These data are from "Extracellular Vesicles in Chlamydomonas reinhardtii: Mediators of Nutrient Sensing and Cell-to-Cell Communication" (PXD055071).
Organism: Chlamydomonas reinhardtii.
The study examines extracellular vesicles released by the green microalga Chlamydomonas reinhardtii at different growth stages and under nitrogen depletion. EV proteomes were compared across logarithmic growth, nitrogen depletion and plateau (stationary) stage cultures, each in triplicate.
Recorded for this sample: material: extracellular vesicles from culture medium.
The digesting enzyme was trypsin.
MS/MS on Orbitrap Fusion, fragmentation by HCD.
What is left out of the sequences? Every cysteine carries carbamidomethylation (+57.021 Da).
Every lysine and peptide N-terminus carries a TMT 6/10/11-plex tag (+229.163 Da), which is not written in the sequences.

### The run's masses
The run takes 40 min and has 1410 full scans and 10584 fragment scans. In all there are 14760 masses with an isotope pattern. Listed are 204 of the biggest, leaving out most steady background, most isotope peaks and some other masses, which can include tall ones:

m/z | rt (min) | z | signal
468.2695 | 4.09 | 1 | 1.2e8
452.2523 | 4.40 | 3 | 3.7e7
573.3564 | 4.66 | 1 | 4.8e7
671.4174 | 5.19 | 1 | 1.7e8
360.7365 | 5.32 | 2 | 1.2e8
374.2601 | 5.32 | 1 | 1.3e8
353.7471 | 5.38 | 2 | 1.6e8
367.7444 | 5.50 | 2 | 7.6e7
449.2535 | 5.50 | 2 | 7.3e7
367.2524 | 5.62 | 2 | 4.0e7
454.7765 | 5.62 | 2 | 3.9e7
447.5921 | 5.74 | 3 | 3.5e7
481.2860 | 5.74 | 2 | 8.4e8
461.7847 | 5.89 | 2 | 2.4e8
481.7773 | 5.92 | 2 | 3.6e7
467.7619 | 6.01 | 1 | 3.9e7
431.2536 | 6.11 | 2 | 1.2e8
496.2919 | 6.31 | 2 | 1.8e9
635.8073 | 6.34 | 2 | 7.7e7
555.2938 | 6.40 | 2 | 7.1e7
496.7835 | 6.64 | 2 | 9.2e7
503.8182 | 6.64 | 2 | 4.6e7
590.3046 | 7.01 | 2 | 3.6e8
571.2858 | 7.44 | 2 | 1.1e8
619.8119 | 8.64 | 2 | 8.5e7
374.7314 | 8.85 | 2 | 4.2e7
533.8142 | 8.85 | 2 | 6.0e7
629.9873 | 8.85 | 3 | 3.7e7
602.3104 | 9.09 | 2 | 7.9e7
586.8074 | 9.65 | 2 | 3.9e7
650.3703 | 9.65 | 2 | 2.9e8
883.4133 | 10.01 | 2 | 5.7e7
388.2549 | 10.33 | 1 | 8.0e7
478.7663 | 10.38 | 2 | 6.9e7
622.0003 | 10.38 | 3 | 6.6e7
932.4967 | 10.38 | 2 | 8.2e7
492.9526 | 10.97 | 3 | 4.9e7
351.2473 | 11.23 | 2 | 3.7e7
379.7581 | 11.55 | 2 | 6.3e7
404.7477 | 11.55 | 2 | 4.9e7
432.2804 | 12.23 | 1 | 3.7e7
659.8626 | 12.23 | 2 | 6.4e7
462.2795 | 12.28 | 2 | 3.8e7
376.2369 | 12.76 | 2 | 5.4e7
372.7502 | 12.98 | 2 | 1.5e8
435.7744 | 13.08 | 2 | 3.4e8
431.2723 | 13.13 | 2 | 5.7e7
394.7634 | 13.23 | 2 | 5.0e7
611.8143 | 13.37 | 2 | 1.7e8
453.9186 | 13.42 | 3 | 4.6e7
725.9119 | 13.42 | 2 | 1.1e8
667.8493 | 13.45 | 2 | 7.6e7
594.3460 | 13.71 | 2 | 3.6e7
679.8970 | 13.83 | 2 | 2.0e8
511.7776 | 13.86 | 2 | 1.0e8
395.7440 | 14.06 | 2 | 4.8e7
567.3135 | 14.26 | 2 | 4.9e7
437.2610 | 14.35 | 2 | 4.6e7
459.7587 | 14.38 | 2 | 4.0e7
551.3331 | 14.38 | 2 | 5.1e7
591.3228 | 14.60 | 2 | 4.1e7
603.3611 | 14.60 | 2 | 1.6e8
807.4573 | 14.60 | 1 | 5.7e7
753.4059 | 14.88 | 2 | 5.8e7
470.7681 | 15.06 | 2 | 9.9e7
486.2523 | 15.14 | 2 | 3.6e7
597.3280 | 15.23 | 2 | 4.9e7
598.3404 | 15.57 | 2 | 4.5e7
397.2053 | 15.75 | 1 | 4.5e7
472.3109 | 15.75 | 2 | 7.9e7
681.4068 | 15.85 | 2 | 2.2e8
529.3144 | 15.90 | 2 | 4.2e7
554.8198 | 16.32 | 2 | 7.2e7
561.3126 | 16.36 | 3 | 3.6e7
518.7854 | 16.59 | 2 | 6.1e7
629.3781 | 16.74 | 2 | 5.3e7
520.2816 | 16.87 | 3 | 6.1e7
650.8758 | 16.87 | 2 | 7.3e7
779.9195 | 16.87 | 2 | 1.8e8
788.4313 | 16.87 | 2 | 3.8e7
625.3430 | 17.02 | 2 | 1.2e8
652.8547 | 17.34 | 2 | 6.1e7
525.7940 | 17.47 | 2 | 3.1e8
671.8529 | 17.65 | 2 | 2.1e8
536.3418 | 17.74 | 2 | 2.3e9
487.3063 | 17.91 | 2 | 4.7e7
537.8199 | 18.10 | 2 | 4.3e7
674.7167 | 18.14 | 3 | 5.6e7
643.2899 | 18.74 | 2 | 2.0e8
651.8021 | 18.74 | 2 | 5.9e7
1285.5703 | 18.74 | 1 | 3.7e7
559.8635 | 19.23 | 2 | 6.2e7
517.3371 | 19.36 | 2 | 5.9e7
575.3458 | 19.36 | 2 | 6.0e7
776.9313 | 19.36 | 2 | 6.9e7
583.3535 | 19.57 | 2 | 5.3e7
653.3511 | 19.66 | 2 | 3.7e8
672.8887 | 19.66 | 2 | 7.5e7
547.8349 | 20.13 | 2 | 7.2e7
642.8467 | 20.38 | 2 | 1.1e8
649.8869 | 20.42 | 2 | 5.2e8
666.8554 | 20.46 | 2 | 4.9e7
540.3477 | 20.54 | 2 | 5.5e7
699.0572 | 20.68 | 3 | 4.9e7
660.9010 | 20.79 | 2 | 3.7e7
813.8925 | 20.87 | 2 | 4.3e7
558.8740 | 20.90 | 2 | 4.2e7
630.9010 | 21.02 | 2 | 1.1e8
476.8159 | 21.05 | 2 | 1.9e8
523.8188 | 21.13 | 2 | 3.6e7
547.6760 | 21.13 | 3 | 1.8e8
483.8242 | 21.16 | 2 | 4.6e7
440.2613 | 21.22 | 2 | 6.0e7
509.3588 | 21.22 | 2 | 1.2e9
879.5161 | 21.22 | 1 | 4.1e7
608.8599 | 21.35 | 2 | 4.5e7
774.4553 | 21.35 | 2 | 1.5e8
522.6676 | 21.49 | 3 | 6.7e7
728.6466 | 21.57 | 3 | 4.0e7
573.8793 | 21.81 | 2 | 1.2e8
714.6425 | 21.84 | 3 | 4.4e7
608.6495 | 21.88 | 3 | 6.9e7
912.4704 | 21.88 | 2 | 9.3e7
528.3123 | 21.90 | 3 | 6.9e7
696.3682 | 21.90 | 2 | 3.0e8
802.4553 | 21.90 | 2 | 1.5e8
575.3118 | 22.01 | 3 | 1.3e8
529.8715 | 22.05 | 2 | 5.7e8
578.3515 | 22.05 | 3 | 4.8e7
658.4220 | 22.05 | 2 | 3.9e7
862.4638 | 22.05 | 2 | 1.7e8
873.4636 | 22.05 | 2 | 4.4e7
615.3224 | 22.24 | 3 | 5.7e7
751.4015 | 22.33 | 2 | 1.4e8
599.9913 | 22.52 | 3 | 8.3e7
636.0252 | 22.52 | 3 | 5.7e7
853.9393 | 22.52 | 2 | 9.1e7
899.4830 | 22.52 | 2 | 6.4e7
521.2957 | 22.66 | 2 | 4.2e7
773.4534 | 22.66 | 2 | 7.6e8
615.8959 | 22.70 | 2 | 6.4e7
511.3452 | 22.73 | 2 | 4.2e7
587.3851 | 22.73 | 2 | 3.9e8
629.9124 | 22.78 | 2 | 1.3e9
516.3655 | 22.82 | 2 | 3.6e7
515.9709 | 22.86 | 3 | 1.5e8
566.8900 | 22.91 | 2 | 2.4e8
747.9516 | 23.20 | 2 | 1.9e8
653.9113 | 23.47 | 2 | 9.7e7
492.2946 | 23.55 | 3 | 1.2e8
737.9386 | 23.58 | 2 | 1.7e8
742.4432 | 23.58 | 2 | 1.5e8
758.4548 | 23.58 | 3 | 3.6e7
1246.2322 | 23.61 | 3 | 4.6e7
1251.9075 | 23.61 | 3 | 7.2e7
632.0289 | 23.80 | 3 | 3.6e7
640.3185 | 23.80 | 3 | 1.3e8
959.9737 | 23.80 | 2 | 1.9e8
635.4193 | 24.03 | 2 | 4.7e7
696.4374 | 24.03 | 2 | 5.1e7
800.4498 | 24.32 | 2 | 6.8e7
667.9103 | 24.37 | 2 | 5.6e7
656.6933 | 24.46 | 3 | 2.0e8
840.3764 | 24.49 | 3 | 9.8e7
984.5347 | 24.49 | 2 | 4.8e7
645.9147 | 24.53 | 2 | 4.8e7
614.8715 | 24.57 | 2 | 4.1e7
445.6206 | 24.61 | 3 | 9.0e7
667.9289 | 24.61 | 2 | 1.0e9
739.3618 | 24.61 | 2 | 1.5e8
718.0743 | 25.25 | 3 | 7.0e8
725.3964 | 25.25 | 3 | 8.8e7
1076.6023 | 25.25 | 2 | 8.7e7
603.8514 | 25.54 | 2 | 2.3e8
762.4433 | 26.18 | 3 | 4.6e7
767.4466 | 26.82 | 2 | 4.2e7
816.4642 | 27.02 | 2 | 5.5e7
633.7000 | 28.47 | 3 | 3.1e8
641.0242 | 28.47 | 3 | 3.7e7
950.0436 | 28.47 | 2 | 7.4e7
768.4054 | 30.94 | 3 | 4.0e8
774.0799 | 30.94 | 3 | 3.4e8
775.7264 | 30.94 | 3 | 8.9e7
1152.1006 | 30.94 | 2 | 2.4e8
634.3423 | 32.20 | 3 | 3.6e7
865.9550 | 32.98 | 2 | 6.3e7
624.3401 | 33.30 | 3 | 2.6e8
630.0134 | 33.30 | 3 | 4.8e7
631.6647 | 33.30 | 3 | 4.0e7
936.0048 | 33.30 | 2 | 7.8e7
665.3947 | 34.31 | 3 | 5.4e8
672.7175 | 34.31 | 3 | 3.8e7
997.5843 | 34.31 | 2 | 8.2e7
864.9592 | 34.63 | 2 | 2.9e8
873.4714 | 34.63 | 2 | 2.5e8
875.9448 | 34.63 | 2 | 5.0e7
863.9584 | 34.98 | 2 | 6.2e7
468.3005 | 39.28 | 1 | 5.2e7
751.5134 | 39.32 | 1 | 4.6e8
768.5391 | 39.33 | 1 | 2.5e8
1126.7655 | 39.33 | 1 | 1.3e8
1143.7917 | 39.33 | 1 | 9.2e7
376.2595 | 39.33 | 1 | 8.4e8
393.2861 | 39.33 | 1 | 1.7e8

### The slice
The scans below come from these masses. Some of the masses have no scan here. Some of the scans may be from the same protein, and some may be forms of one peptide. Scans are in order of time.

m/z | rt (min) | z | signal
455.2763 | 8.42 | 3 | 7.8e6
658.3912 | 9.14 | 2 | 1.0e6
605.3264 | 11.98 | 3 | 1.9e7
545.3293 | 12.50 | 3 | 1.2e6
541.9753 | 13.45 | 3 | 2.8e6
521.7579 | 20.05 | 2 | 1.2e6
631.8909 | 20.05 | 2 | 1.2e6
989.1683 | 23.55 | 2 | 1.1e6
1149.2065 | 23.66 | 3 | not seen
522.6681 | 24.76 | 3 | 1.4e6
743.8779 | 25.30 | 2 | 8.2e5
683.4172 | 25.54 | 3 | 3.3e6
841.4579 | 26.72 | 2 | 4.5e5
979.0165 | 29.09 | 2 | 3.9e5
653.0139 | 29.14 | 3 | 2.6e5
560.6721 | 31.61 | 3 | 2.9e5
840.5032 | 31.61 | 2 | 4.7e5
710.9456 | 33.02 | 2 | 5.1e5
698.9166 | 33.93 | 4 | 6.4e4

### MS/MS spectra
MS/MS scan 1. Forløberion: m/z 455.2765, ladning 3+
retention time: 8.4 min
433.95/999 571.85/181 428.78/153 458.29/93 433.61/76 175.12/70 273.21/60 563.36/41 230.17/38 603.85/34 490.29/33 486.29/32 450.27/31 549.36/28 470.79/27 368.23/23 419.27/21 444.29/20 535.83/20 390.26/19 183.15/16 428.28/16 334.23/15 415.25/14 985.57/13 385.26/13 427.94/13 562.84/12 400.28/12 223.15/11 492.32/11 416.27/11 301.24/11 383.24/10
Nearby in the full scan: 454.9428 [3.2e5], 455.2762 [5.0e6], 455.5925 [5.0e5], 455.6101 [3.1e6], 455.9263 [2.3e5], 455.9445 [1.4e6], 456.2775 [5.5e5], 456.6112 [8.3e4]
Annotation: 175.12 = y1 +R | 385.26 = y3 +PI | 400.28 = y5 2+ +GK | 490.29 = b5 2+ | 368.23 = y3-NH3 | 390.26 = a2 | 433.95 = prec-CH4SO 3+ | 230.17 = intact tag
Suggested sequence: STM(ox)GKPIR (confidence 0.90)

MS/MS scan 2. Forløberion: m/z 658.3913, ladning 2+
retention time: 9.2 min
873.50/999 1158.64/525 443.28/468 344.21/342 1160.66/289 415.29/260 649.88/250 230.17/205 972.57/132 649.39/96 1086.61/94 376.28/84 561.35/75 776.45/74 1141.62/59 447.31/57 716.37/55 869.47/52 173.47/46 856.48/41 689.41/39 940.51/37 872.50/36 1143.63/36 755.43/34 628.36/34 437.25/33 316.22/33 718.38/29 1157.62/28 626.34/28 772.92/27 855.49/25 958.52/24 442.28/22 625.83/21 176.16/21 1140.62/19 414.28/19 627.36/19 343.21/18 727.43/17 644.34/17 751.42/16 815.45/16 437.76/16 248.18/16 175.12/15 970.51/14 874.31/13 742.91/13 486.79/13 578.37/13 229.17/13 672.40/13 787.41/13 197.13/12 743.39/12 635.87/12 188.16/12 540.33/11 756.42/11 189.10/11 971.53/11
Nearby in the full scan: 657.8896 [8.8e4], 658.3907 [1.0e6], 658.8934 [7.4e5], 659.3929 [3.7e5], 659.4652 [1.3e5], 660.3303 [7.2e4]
Annotation: 376.28 = y1 +K | 447.31 = y2 +A | 561.35 = y3 +N | 689.41 = y4 +Q | 776.45 = y5 +S | 873.50 = y6 +P | 437.25 = y6 2+ | 972.57 = y7 +V | 486.79 = y7 2+ | 344.21 = b1 +N | 443.28 = b2 +V | 540.33 = b3 +P | 627.36 = b4 +S | 755.43 = b5 +Q | 869.47 = b6 +N | 940.51 = b7 +A | 672.40 = y4-NH3 | 855.49 = y6-H2O | 856.48 = y6-NH3 | 316.22 = a1 | 415.29 = a2 | 727.43 = a5 | 649.39 = prec-H2O 2+ | 649.88 = prec-NH3 2+ | 197.13 = internal-VP | 230.17 = intact tag
Suggested sequence: NVPSQNAK (confidence 0.99)

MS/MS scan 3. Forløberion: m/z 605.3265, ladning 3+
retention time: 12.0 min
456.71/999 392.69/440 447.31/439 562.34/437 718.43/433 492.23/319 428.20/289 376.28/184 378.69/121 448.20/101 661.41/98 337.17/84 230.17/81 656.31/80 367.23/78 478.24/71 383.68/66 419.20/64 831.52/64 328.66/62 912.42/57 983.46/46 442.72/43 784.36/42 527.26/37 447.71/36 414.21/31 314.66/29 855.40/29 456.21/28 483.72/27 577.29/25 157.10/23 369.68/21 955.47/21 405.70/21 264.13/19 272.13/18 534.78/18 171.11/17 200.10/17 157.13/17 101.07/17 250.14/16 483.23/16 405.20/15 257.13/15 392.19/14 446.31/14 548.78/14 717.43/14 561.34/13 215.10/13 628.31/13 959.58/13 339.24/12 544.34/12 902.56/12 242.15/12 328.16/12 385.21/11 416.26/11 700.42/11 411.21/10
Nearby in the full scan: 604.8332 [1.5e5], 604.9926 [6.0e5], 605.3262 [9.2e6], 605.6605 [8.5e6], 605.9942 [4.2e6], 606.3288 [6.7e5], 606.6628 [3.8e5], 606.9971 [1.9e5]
Annotation: 376.28 = y1 +K | 447.31 = y2 +A | 562.34 = y3 +D | 661.41 = y4 +V | 718.43 = y5 +G | 831.52 = y6 +I | 416.26 = y6 2+ | 902.56 = y7 +A | 959.58 = y8 +G | 367.23 = b1 +H | 527.26 = b2 +C | 264.13 = b2 2+ | 656.31 = b3 +E | 328.66 = b3 2+ | 784.36 = b4 +Q | 392.69 = b4 2+ | 855.40 = b5 +A | 428.20 = b5 2+ | 912.42 = b6 +G | 456.71 = b6 2+ | 983.46 = b7 +A | 492.23 = b7 2+ | 548.78 = b8 2+ +I | 577.29 = b9 2+ +G | 700.42 = y5-H2O | 383.68 = b4-H2O 2+ | 419.20 = b5-H2O 2+ | 447.71 = b6-H2O 2+ | 448.20 = b6-NH3 2+ | 483.23 = b7-H2O 2+ | 483.72 = b7-NH3 2+ | 339.24 = a1 | 628.31 = a3 | 955.47 = a7 | 157.10 = internal-GV | 171.11 = internal-IG | 200.10 = internal-QA | 215.10 = internal-VD | 242.15 = internal-GAI | 257.13 = internal-QAG | 272.13 = internal-GVD | 328.16 = internal-QAGA | 385.21 = internal-IGVD | 101.07 = imm(Q) | 230.17 = intact tag
Suggested sequence: HCEQAGAIGVDAK (confidence 0.99)

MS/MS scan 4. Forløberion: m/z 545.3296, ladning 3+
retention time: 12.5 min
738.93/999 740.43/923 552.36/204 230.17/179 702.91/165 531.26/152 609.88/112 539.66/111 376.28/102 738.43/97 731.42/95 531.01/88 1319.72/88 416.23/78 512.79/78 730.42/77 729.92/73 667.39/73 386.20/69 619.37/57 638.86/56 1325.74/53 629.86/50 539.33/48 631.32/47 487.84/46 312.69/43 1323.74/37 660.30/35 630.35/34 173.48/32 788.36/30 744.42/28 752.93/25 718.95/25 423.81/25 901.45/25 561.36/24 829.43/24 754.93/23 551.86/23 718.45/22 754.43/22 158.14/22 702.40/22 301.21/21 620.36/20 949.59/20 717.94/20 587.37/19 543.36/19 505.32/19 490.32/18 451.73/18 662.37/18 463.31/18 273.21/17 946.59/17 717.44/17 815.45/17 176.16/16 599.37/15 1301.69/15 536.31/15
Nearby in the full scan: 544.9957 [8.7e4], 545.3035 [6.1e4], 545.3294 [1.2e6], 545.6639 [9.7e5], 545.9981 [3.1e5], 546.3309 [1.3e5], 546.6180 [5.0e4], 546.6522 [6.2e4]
Annotation: 376.28 = y1 +K | 423.81 = y3 2+ +LK | 487.84 = y4 2+ +Q | 552.36 = y5 2+ +E | 609.88 = y6 2+ +D | 667.39 = y7 2+ +D | 301.21 = b1 +A | 416.23 = b2 +D | 531.26 = b3 +D | 788.36 = b5 +EQ | 901.45 = b6 +L | 629.86 = b7 2+ +K | 543.36 = y5-H2O 2+ | 273.21 = a1 | 230.17 = intact tag
Suggested sequence: ADDEQLKK (confidence 0.99)

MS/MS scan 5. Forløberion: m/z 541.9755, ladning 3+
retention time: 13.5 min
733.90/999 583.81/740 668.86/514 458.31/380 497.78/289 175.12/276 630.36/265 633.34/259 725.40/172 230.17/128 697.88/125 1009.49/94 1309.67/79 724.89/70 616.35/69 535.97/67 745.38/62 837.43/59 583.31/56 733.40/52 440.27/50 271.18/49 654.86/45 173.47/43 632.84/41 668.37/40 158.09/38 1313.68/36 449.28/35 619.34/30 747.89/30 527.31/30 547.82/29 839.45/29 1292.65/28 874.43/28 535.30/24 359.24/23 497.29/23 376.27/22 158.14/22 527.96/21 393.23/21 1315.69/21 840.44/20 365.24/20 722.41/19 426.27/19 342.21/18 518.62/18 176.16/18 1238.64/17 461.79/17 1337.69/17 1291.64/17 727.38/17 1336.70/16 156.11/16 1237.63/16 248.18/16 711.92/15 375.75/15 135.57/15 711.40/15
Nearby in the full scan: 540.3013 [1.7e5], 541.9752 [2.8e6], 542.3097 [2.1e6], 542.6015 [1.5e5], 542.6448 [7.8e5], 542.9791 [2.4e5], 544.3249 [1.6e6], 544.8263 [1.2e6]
Annotation: 175.12 = y1 +R | 359.24 = y3 +AI | 458.31 = y4 +V | 630.36 = y6 +GD | 745.38 = y7 +D | 874.43 = y8 +E | 616.35 = y9 2+ +K | 393.23 = b1 +Y | 375.75 = b2 2+ +K | 440.27 = b3 2+ +E | 497.78 = b4 2+ +D | 583.81 = b6 2+ +GD | 633.34 = b7 2+ +V | 668.86 = b8 2+ +A | 725.40 = b9 2+ +I | 158.09 = y1-NH3 | 271.18 = y2-NH3 | 342.21 = y3-NH3 | 365.24 = a1 | 535.97 = prec-H2O 3+ | 230.17 = intact tag
Suggested sequence: YKEDGDVAIR (confidence 0.99)

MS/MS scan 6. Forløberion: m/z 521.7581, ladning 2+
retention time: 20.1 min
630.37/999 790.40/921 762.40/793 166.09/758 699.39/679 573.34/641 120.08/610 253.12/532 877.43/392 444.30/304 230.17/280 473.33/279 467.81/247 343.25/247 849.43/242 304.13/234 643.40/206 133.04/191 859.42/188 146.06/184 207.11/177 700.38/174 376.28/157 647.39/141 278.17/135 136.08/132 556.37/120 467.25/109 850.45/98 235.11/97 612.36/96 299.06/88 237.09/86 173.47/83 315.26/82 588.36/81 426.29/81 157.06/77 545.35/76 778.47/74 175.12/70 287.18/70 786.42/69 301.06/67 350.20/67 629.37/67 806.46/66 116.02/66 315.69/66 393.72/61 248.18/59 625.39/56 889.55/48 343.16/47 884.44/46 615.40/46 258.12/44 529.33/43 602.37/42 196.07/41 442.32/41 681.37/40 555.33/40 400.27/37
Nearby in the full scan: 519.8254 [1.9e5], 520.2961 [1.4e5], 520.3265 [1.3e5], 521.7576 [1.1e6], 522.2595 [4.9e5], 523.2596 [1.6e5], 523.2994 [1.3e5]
Annotation: 166.09 = y1 +F | 253.12 = y2 +S | 343.25 = b1 +L | 444.30 = b2 +T | 573.34 = b3 +E | 630.37 = b4 +G | 790.40 = b5 +C | 877.43 = b6 +S | 235.11 = y2-H2O | 426.29 = b2-H2O | 555.33 = b3-H2O | 612.36 = b4-H2O | 859.42 = b6-H2O | 315.26 = a1 | 545.35 = a3 | 602.37 = a4 | 762.40 = a5 | 849.43 = a6 | 120.08 = imm(F) | 133.04 = imm(C(cam)) | 230.17 = intact tag
Suggested sequence: LTEGCSF (confidence 0.99)

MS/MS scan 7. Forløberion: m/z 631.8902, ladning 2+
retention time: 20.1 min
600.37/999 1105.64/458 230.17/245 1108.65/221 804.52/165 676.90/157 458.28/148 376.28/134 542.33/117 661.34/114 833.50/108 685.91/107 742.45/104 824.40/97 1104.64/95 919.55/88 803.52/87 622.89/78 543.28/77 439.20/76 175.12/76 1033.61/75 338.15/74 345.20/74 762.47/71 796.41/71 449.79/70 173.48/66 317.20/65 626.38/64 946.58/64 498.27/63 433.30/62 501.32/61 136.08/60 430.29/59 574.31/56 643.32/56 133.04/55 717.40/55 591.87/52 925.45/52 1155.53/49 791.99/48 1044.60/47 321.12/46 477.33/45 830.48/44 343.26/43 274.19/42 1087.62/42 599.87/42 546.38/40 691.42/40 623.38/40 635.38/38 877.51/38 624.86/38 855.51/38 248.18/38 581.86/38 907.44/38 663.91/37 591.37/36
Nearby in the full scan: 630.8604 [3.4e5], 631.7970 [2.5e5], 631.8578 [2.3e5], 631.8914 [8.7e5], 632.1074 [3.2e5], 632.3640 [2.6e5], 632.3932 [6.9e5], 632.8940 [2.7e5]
Annotation: 376.28 = y1 +K | 433.30 = y2 +G | 546.38 = y3 +L | 833.50 = y6 +AES | 946.58 = y7 +L | 317.20 = b1 +S | 430.29 = b2 +L | 501.32 = b3 +A | 717.40 = b5 +ES | 830.48 = b6 +L | 622.89 = prec-H2O 2+ | 623.38 = prec-NH3 2+ | 230.17 = intact tag
Suggested sequence: SLAESLGK (confidence 0.90)

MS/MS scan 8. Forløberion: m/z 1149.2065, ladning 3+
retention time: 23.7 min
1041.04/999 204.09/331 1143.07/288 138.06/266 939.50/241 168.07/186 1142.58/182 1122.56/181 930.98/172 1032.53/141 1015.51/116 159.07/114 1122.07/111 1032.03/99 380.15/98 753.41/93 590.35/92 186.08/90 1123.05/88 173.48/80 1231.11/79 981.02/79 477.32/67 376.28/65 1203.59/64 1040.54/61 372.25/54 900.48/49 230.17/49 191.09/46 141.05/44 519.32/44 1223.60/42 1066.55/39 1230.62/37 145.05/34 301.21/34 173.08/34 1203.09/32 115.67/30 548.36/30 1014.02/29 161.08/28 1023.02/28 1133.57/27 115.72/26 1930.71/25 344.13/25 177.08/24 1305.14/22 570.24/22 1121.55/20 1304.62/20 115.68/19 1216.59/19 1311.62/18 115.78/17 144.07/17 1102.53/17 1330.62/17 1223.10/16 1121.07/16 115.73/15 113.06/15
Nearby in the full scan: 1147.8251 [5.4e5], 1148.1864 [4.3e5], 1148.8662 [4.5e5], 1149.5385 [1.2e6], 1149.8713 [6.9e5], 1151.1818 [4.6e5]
Annotation: nothing assigned
Suggested sequence: no peptide assigned

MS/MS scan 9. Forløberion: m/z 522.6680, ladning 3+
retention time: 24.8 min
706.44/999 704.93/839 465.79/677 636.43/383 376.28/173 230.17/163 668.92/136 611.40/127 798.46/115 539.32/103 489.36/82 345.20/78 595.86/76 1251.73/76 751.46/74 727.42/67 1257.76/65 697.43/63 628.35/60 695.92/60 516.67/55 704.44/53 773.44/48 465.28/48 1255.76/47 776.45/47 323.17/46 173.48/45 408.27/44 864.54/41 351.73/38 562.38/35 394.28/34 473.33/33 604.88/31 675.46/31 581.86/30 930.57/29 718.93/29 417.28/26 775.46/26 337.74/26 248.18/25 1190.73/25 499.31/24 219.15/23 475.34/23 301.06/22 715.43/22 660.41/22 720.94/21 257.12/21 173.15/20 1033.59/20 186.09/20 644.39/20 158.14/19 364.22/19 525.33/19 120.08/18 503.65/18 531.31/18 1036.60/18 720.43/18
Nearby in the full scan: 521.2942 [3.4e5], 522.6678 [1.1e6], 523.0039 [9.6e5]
Annotation: 376.28 = y1 +K | 489.36 = y2 +I | 636.43 = y3 +F | 751.46 = y4 +D | 864.54 = y5 +L | 611.40 = y6 2+ +K | 345.20 = b1 +D | 351.73 = b2 2+ +K | 408.27 = b3 2+ +L | 930.57 = b4 +D | 465.79 = b4 2+ | 539.32 = b5 2+ +F | 1190.73 = b6 +I | 595.86 = b6 2+ | 516.67 = prec-H2O 3+ | 120.08 = imm(F) | 230.17 = intact tag
Suggested sequence: DKLDFIK (confidence 0.99)

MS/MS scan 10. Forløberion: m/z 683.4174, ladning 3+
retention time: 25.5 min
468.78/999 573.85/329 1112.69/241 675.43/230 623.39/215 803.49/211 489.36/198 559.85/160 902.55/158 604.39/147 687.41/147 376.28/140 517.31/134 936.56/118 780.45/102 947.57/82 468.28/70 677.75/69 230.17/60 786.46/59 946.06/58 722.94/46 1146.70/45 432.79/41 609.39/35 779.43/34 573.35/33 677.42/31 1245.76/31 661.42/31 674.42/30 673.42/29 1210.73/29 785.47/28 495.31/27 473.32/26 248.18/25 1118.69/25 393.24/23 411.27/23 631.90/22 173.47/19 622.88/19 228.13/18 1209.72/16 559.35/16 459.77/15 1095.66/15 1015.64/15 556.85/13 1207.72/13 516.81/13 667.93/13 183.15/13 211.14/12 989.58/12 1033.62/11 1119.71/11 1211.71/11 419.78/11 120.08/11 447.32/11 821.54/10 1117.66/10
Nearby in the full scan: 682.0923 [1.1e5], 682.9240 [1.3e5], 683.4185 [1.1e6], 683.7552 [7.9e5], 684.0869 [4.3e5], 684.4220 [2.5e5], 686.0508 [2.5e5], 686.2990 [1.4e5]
Annotation: 376.28 = y1 +K | 489.36 = y2 +I | 604.39 = y3 +D | 675.43 = y4 +A | 803.49 = y5 +Q | 902.55 = y6 +V | 1015.64 = y7 +I | 1112.69 = y8 +P | 556.85 = y8 2+ | 411.27 = b3 2+ +KFS | 936.56 = b4 +D | 468.78 = b4 2+ | 1033.62 = b5 +P | 517.31 = b5 2+ | 1146.70 = b6 +I | 573.85 = b6 2+ | 1245.76 = b7 +V | 623.39 = b7 2+ | 687.41 = b8 2+ +Q | 722.94 = b9 2+ +A | 780.45 = b10 2+ +D | 785.47 = y5-H2O | 786.46 = y5-NH3 | 393.24 = y5-H2O 2+ | 1095.66 = y8-NH3 | 459.77 = b4-H2O 2+ | 1118.69 = a6 | 677.42 = prec-H2O 3+ | 677.75 = prec-NH3 3+ | 183.15 = internal-PI-CO | 211.14 = internal-PI | 228.13 = internal-VQ | 120.08 = imm(F) | 230.17 = intact tag
Suggested sequence: KFSDPIVQADIK (confidence 0.99)

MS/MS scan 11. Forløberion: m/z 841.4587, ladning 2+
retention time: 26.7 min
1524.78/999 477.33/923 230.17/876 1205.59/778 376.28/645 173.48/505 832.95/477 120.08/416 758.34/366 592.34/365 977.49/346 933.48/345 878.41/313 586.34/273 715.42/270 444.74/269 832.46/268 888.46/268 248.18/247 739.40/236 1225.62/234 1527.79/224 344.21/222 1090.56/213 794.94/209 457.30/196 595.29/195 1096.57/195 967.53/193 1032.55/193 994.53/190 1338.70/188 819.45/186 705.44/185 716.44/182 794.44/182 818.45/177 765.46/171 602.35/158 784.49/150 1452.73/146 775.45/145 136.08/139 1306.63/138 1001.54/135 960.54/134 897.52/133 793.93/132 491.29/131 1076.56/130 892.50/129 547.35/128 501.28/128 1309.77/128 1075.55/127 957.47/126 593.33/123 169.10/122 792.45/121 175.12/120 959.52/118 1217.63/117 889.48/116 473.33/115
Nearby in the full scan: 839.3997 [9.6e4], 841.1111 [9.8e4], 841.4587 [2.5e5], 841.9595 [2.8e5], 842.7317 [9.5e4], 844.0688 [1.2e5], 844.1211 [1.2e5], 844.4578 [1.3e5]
Annotation: 376.28 = y1 +K | 477.33 = y2 +T | 592.34 = y3 +D | 705.44 = y4 +L | 967.53 = y6 +M(diox)V | 1096.57 = y7 +E | 1225.62 = y8 +E | 1338.70 = y9 +L | 344.21 = b1 +N | 457.30 = b2 +L | 586.34 = b3 +E | 878.41 = b5 +EM(diox) | 977.49 = b6 +V | 1090.56 = b7 +L | 1205.59 = b8 +D | 1306.63 = b9 +T | 832.46 = prec-H2O 2+ | 832.95 = prec-NH3 2+ | 230.17 = intact tag
Suggested sequence: NLEEM(diox)VLDTK (confidence 0.90)

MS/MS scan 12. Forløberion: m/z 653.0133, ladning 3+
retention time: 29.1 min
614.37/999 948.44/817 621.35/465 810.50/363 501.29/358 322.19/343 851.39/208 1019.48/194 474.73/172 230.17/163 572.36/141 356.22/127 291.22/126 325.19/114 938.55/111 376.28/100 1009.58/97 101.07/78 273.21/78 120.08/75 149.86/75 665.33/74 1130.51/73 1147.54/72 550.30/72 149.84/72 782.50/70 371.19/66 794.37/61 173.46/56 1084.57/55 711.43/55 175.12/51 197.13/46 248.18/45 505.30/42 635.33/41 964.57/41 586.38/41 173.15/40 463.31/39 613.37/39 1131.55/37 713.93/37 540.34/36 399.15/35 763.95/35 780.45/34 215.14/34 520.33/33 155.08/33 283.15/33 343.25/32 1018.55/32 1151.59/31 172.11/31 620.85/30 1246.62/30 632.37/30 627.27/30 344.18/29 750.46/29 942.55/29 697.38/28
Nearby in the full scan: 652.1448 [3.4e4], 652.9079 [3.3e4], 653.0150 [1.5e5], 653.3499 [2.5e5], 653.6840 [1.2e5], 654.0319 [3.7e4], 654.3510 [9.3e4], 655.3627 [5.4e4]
Annotation: 175.12 = y1 +R | 322.19 = y2 +F | 550.30 = y4 +LD | 665.33 = y5 +D | 794.37 = y6 +E | 851.39 = y7 +G | 948.44 = y8 +P | 474.73 = y8 2+ | 1019.48 = y9 +A | 1147.54 = y10 +Q | 1246.62 = y11 +V | 501.29 = b3 +VGD | 614.37 = b4 +L | 711.43 = b5 +P | 810.50 = b6 +V | 938.55 = b7 +Q | 1009.58 = b8 +A | 1130.51 = y10-NH3 | 782.50 = a6 | 155.08 = internal-PG | 197.13 = internal-PV | 325.19 = internal-PVQ | 399.15 = internal-PGED | 627.27 = internal-PGEDLD | 101.07 = imm(Q) | 120.08 = imm(F) | 230.17 = intact tag
Suggested sequence: VGDLPVQAPGEDLDFR (confidence 0.99)

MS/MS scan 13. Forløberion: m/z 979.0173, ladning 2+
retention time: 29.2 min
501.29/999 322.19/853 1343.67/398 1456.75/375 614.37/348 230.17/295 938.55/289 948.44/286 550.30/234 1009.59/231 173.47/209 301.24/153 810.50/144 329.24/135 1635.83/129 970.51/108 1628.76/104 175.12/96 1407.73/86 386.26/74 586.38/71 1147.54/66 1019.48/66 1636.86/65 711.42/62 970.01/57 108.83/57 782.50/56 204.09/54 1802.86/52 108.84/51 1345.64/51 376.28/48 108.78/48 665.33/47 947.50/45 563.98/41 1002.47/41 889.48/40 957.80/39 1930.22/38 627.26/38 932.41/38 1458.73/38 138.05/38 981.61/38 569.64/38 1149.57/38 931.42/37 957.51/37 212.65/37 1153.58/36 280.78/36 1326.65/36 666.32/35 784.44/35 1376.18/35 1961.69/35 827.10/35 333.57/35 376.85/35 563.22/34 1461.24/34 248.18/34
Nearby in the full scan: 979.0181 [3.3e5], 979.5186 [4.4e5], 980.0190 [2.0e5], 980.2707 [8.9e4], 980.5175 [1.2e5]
The same neutral mass as scan 12, at another charge and at about the same time. The peaks in common include scan 12's b8, y1, y2, y4, y5, y8, y9 and y10.
Annotation: 175.12 = y1 +R | 322.19 = y2 +F | 550.30 = y4 +LD | 665.33 = y5 +D | 948.44 = y8 +PGE | 1019.48 = y9 +A | 1147.54 = y10 +Q | 1343.67 = y12 +PV | 1456.75 = y13 +L | 329.24 = b1 +V | 386.26 = b2 +G | 501.29 = b3 +D | 614.37 = b4 +L | 711.42 = b5 +P | 810.50 = b6 +V | 938.55 = b7 +Q | 1009.59 = b8 +A | 1407.73 = b12 | 1635.83 = b14 +LD | 931.42 = y8-NH3 | 1326.65 = y12-NH3 | 301.24 = a1 | 586.38 = a4 | 782.50 = a6 | 970.01 = prec-H2O 2+ | 970.51 = prec-NH3 2+ | 627.26 = internal-PGEDLD | 230.17 = intact tag
Suggested sequence: VGDLPVQAPGEDLDFR (confidence 0.99)

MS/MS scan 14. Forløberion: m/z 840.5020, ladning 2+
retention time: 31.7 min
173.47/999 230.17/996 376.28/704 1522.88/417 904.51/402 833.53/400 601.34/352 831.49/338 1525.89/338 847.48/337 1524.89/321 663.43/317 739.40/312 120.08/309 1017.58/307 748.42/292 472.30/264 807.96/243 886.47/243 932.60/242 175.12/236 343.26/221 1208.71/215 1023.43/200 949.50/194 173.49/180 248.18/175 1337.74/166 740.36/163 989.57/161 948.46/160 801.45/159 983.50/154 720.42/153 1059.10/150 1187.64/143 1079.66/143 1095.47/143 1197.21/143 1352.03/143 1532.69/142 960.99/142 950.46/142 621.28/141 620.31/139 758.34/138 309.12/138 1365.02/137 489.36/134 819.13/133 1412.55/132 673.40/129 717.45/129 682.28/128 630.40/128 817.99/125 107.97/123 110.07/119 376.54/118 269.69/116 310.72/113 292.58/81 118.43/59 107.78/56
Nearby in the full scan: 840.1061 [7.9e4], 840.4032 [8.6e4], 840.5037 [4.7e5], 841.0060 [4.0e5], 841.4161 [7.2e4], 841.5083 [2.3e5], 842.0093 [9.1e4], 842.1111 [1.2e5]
Annotation: 376.28 = y1 +K | 663.43 = y4 +STV | 833.53 = y6 +GI | 932.60 = y7 +V | 1079.66 = y8 +F | 1208.71 = y9 +E | 1337.74 = y10 +E | 343.26 = b1 +L | 472.30 = b2 +E | 601.34 = b3 +E | 748.42 = b4 +F | 847.48 = b5 +V | 904.51 = b6 +G | 1017.58 = b7 +I | 720.42 = a4 | 831.49 = prec-H2O 2+ | 120.08 = imm(F) | 230.17 = intact tag
Suggested sequence: LEEFVGISTVK (confidence 0.99)

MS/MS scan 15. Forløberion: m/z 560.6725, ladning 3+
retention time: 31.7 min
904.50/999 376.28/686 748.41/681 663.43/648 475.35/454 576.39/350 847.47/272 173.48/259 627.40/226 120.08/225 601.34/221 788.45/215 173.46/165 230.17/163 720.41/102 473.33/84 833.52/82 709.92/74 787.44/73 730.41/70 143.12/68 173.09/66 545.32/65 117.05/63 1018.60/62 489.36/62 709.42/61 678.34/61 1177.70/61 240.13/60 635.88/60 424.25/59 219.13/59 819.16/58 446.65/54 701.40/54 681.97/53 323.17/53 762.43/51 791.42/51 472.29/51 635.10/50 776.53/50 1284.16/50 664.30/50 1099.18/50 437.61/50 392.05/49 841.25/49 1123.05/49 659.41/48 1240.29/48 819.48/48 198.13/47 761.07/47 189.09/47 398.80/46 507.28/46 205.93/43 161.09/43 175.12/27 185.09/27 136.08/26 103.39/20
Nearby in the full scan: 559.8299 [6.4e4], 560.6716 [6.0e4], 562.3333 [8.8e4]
The same neutral mass as scan 14, at another charge and at about the same time. Recurring here: scan 14's b2, b3, b4, b5, b6, y1, y4 and y6.
Annotation: 376.28 = y1 +K | 475.35 = y2 +V | 576.39 = y3 +T | 663.43 = y4 +S | 833.52 = y6 +GI | 472.29 = b2 +LE | 601.34 = b3 +E | 748.41 = b4 +F | 847.47 = b5 +V | 904.50 = b6 +G | 730.41 = b4-H2O | 720.41 = a4 | 819.48 = a5 | 161.09 = internal-ST-CO | 189.09 = internal-ST | 120.08 = imm(F) | 230.17 = intact tag
Suggested sequence: LEEFVGISTVK (confidence 0.99)

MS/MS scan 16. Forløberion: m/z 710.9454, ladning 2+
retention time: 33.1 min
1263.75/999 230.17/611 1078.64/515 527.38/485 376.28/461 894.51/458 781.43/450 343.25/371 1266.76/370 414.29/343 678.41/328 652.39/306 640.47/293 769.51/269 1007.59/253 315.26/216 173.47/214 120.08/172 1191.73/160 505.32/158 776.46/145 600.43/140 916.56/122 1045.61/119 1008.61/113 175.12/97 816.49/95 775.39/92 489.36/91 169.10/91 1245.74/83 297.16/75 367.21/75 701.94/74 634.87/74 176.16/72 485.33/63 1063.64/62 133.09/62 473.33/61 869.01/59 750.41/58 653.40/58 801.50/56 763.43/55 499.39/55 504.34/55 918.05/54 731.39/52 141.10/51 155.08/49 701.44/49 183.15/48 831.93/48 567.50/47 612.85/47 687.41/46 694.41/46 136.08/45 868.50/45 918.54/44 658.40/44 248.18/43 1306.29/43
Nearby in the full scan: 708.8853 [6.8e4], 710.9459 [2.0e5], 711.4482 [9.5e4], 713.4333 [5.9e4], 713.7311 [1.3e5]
Annotation: 376.28 = y1 +K | 505.32 = y2 +E | 652.39 = y3 +F | 781.43 = y4 +E | 894.51 = y5 +I | 1007.59 = y6 +L | 1078.64 = y7 +A | 343.25 = b1 +L | 414.29 = b2 +A | 527.38 = b3 +L | 640.47 = b4 +I | 769.51 = b5 +E | 1045.61 = b7 +FE | 763.43 = y4-H2O | 315.26 = a1 | 499.39 = a3 | 701.94 = prec-H2O 2+ | 120.08 = imm(F) | 230.17 = intact tag
Suggested sequence: LALIEFEK (confidence 0.99)

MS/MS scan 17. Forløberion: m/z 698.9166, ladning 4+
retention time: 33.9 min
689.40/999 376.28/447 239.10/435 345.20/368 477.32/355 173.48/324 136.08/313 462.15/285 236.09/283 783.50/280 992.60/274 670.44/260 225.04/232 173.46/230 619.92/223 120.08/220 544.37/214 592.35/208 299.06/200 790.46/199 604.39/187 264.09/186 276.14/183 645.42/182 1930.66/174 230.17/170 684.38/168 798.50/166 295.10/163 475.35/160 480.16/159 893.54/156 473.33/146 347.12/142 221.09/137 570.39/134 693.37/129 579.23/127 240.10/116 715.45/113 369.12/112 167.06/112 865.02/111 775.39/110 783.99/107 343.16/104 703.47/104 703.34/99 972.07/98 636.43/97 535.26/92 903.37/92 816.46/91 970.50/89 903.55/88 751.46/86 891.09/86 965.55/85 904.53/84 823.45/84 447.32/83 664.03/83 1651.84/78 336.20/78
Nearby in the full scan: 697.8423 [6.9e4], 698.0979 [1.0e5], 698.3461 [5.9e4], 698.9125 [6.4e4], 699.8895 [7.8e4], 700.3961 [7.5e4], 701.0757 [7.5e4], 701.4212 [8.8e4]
Annotation: 376.28 = y1 +K | 475.35 = y2 +V | 604.39 = y3 +E | 703.47 = y4 +V | 965.55 = y6 +DF | 570.39 = b7 2+ | 619.92 = b8 2+ +V | 670.44 = b9 2+ +T | 783.50 = b11 2+ +PE | 865.02 = b12 2+ +Y | 972.07 = b14 2+ +VD | 120.08 = imm(F) | 136.08 = imm(Y) | 230.17 = intact tag
Suggested sequence: KVPGSLVVTPEYVDFVEVK (confidence 0.99)

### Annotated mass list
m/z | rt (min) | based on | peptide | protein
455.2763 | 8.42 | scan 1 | STM(ox)GKPIR | RPL10A
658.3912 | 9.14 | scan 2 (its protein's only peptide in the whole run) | NVPSQNAK | Rhodanese domain-containing protein (A0A2K3E6L6) (rests on one peptide)
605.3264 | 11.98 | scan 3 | HCEQAGAIGVDAK | RPL10A
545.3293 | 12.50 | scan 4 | ADDEQLKK | HSP70
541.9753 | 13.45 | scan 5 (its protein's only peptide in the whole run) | YKEDGDVAIR | RRM domain-containing protein (A0A2K3CVI3) (rests on one peptide)
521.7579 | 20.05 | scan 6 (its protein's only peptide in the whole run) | LTEGCSF | RPS27 (rests on one peptide)
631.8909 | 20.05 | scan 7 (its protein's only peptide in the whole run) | SLAESLGK | 3-hydroxybutyryl-CoA dehydrogenase (A0A2K3D509) (rests on one peptide)
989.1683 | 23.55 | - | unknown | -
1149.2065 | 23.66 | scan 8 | unknown | -
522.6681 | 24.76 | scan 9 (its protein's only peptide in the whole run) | DKLDFIK | V-type proton ATPase subunit H (A8HQ97) (rests on one peptide)
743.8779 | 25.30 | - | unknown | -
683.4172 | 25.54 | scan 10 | KFSDPIVQADIK | HSP70
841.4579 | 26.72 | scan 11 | NLEEM(diox)VLDTK | RPL10A
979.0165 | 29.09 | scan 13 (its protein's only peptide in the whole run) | VGDLPVQAPGEDLDFR | HDS (rests on one peptide)
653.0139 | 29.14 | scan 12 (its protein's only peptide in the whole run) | VGDLPVQAPGEDLDFR | HDS (rests on one peptide)
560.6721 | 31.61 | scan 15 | LEEFVGISTVK | Oxidation resistance protein 1 (A0A2K3DAE8)
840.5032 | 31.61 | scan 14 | LEEFVGISTVK | Oxidation resistance protein 1 (A0A2K3DAE8)
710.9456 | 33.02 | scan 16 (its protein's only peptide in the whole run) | LALIEFEK | Uncharacterized protein (A8HNT4) (rests on one peptide)
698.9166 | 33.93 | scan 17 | KVPGSLVVTPEYVDFVEVK | Oxidation resistance protein 1 (A0A2K3DAE8)

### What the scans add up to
- Scans 1, 3 and 11: 3 peptides of Large ribosomal subunit protein uL1 (RPL10A, Q9SW75). These scans cover residues 71-83, 139-148 and 204-211 of its 213 residues.
- Scans 4 and 10: 2 peptides of Heat shock 70 kDa protein (HSP70, P25840). These scans cover residues 78-89 and 533-540 of its 650 residues.
- Scans 14, 15 and 17: 2 peptides of Oxidation resistance protein 1 (CHLRE_10g439550v5, A0A2K3DAE8). These scans cover residues 126-144 and 149-159 of its 453 residues.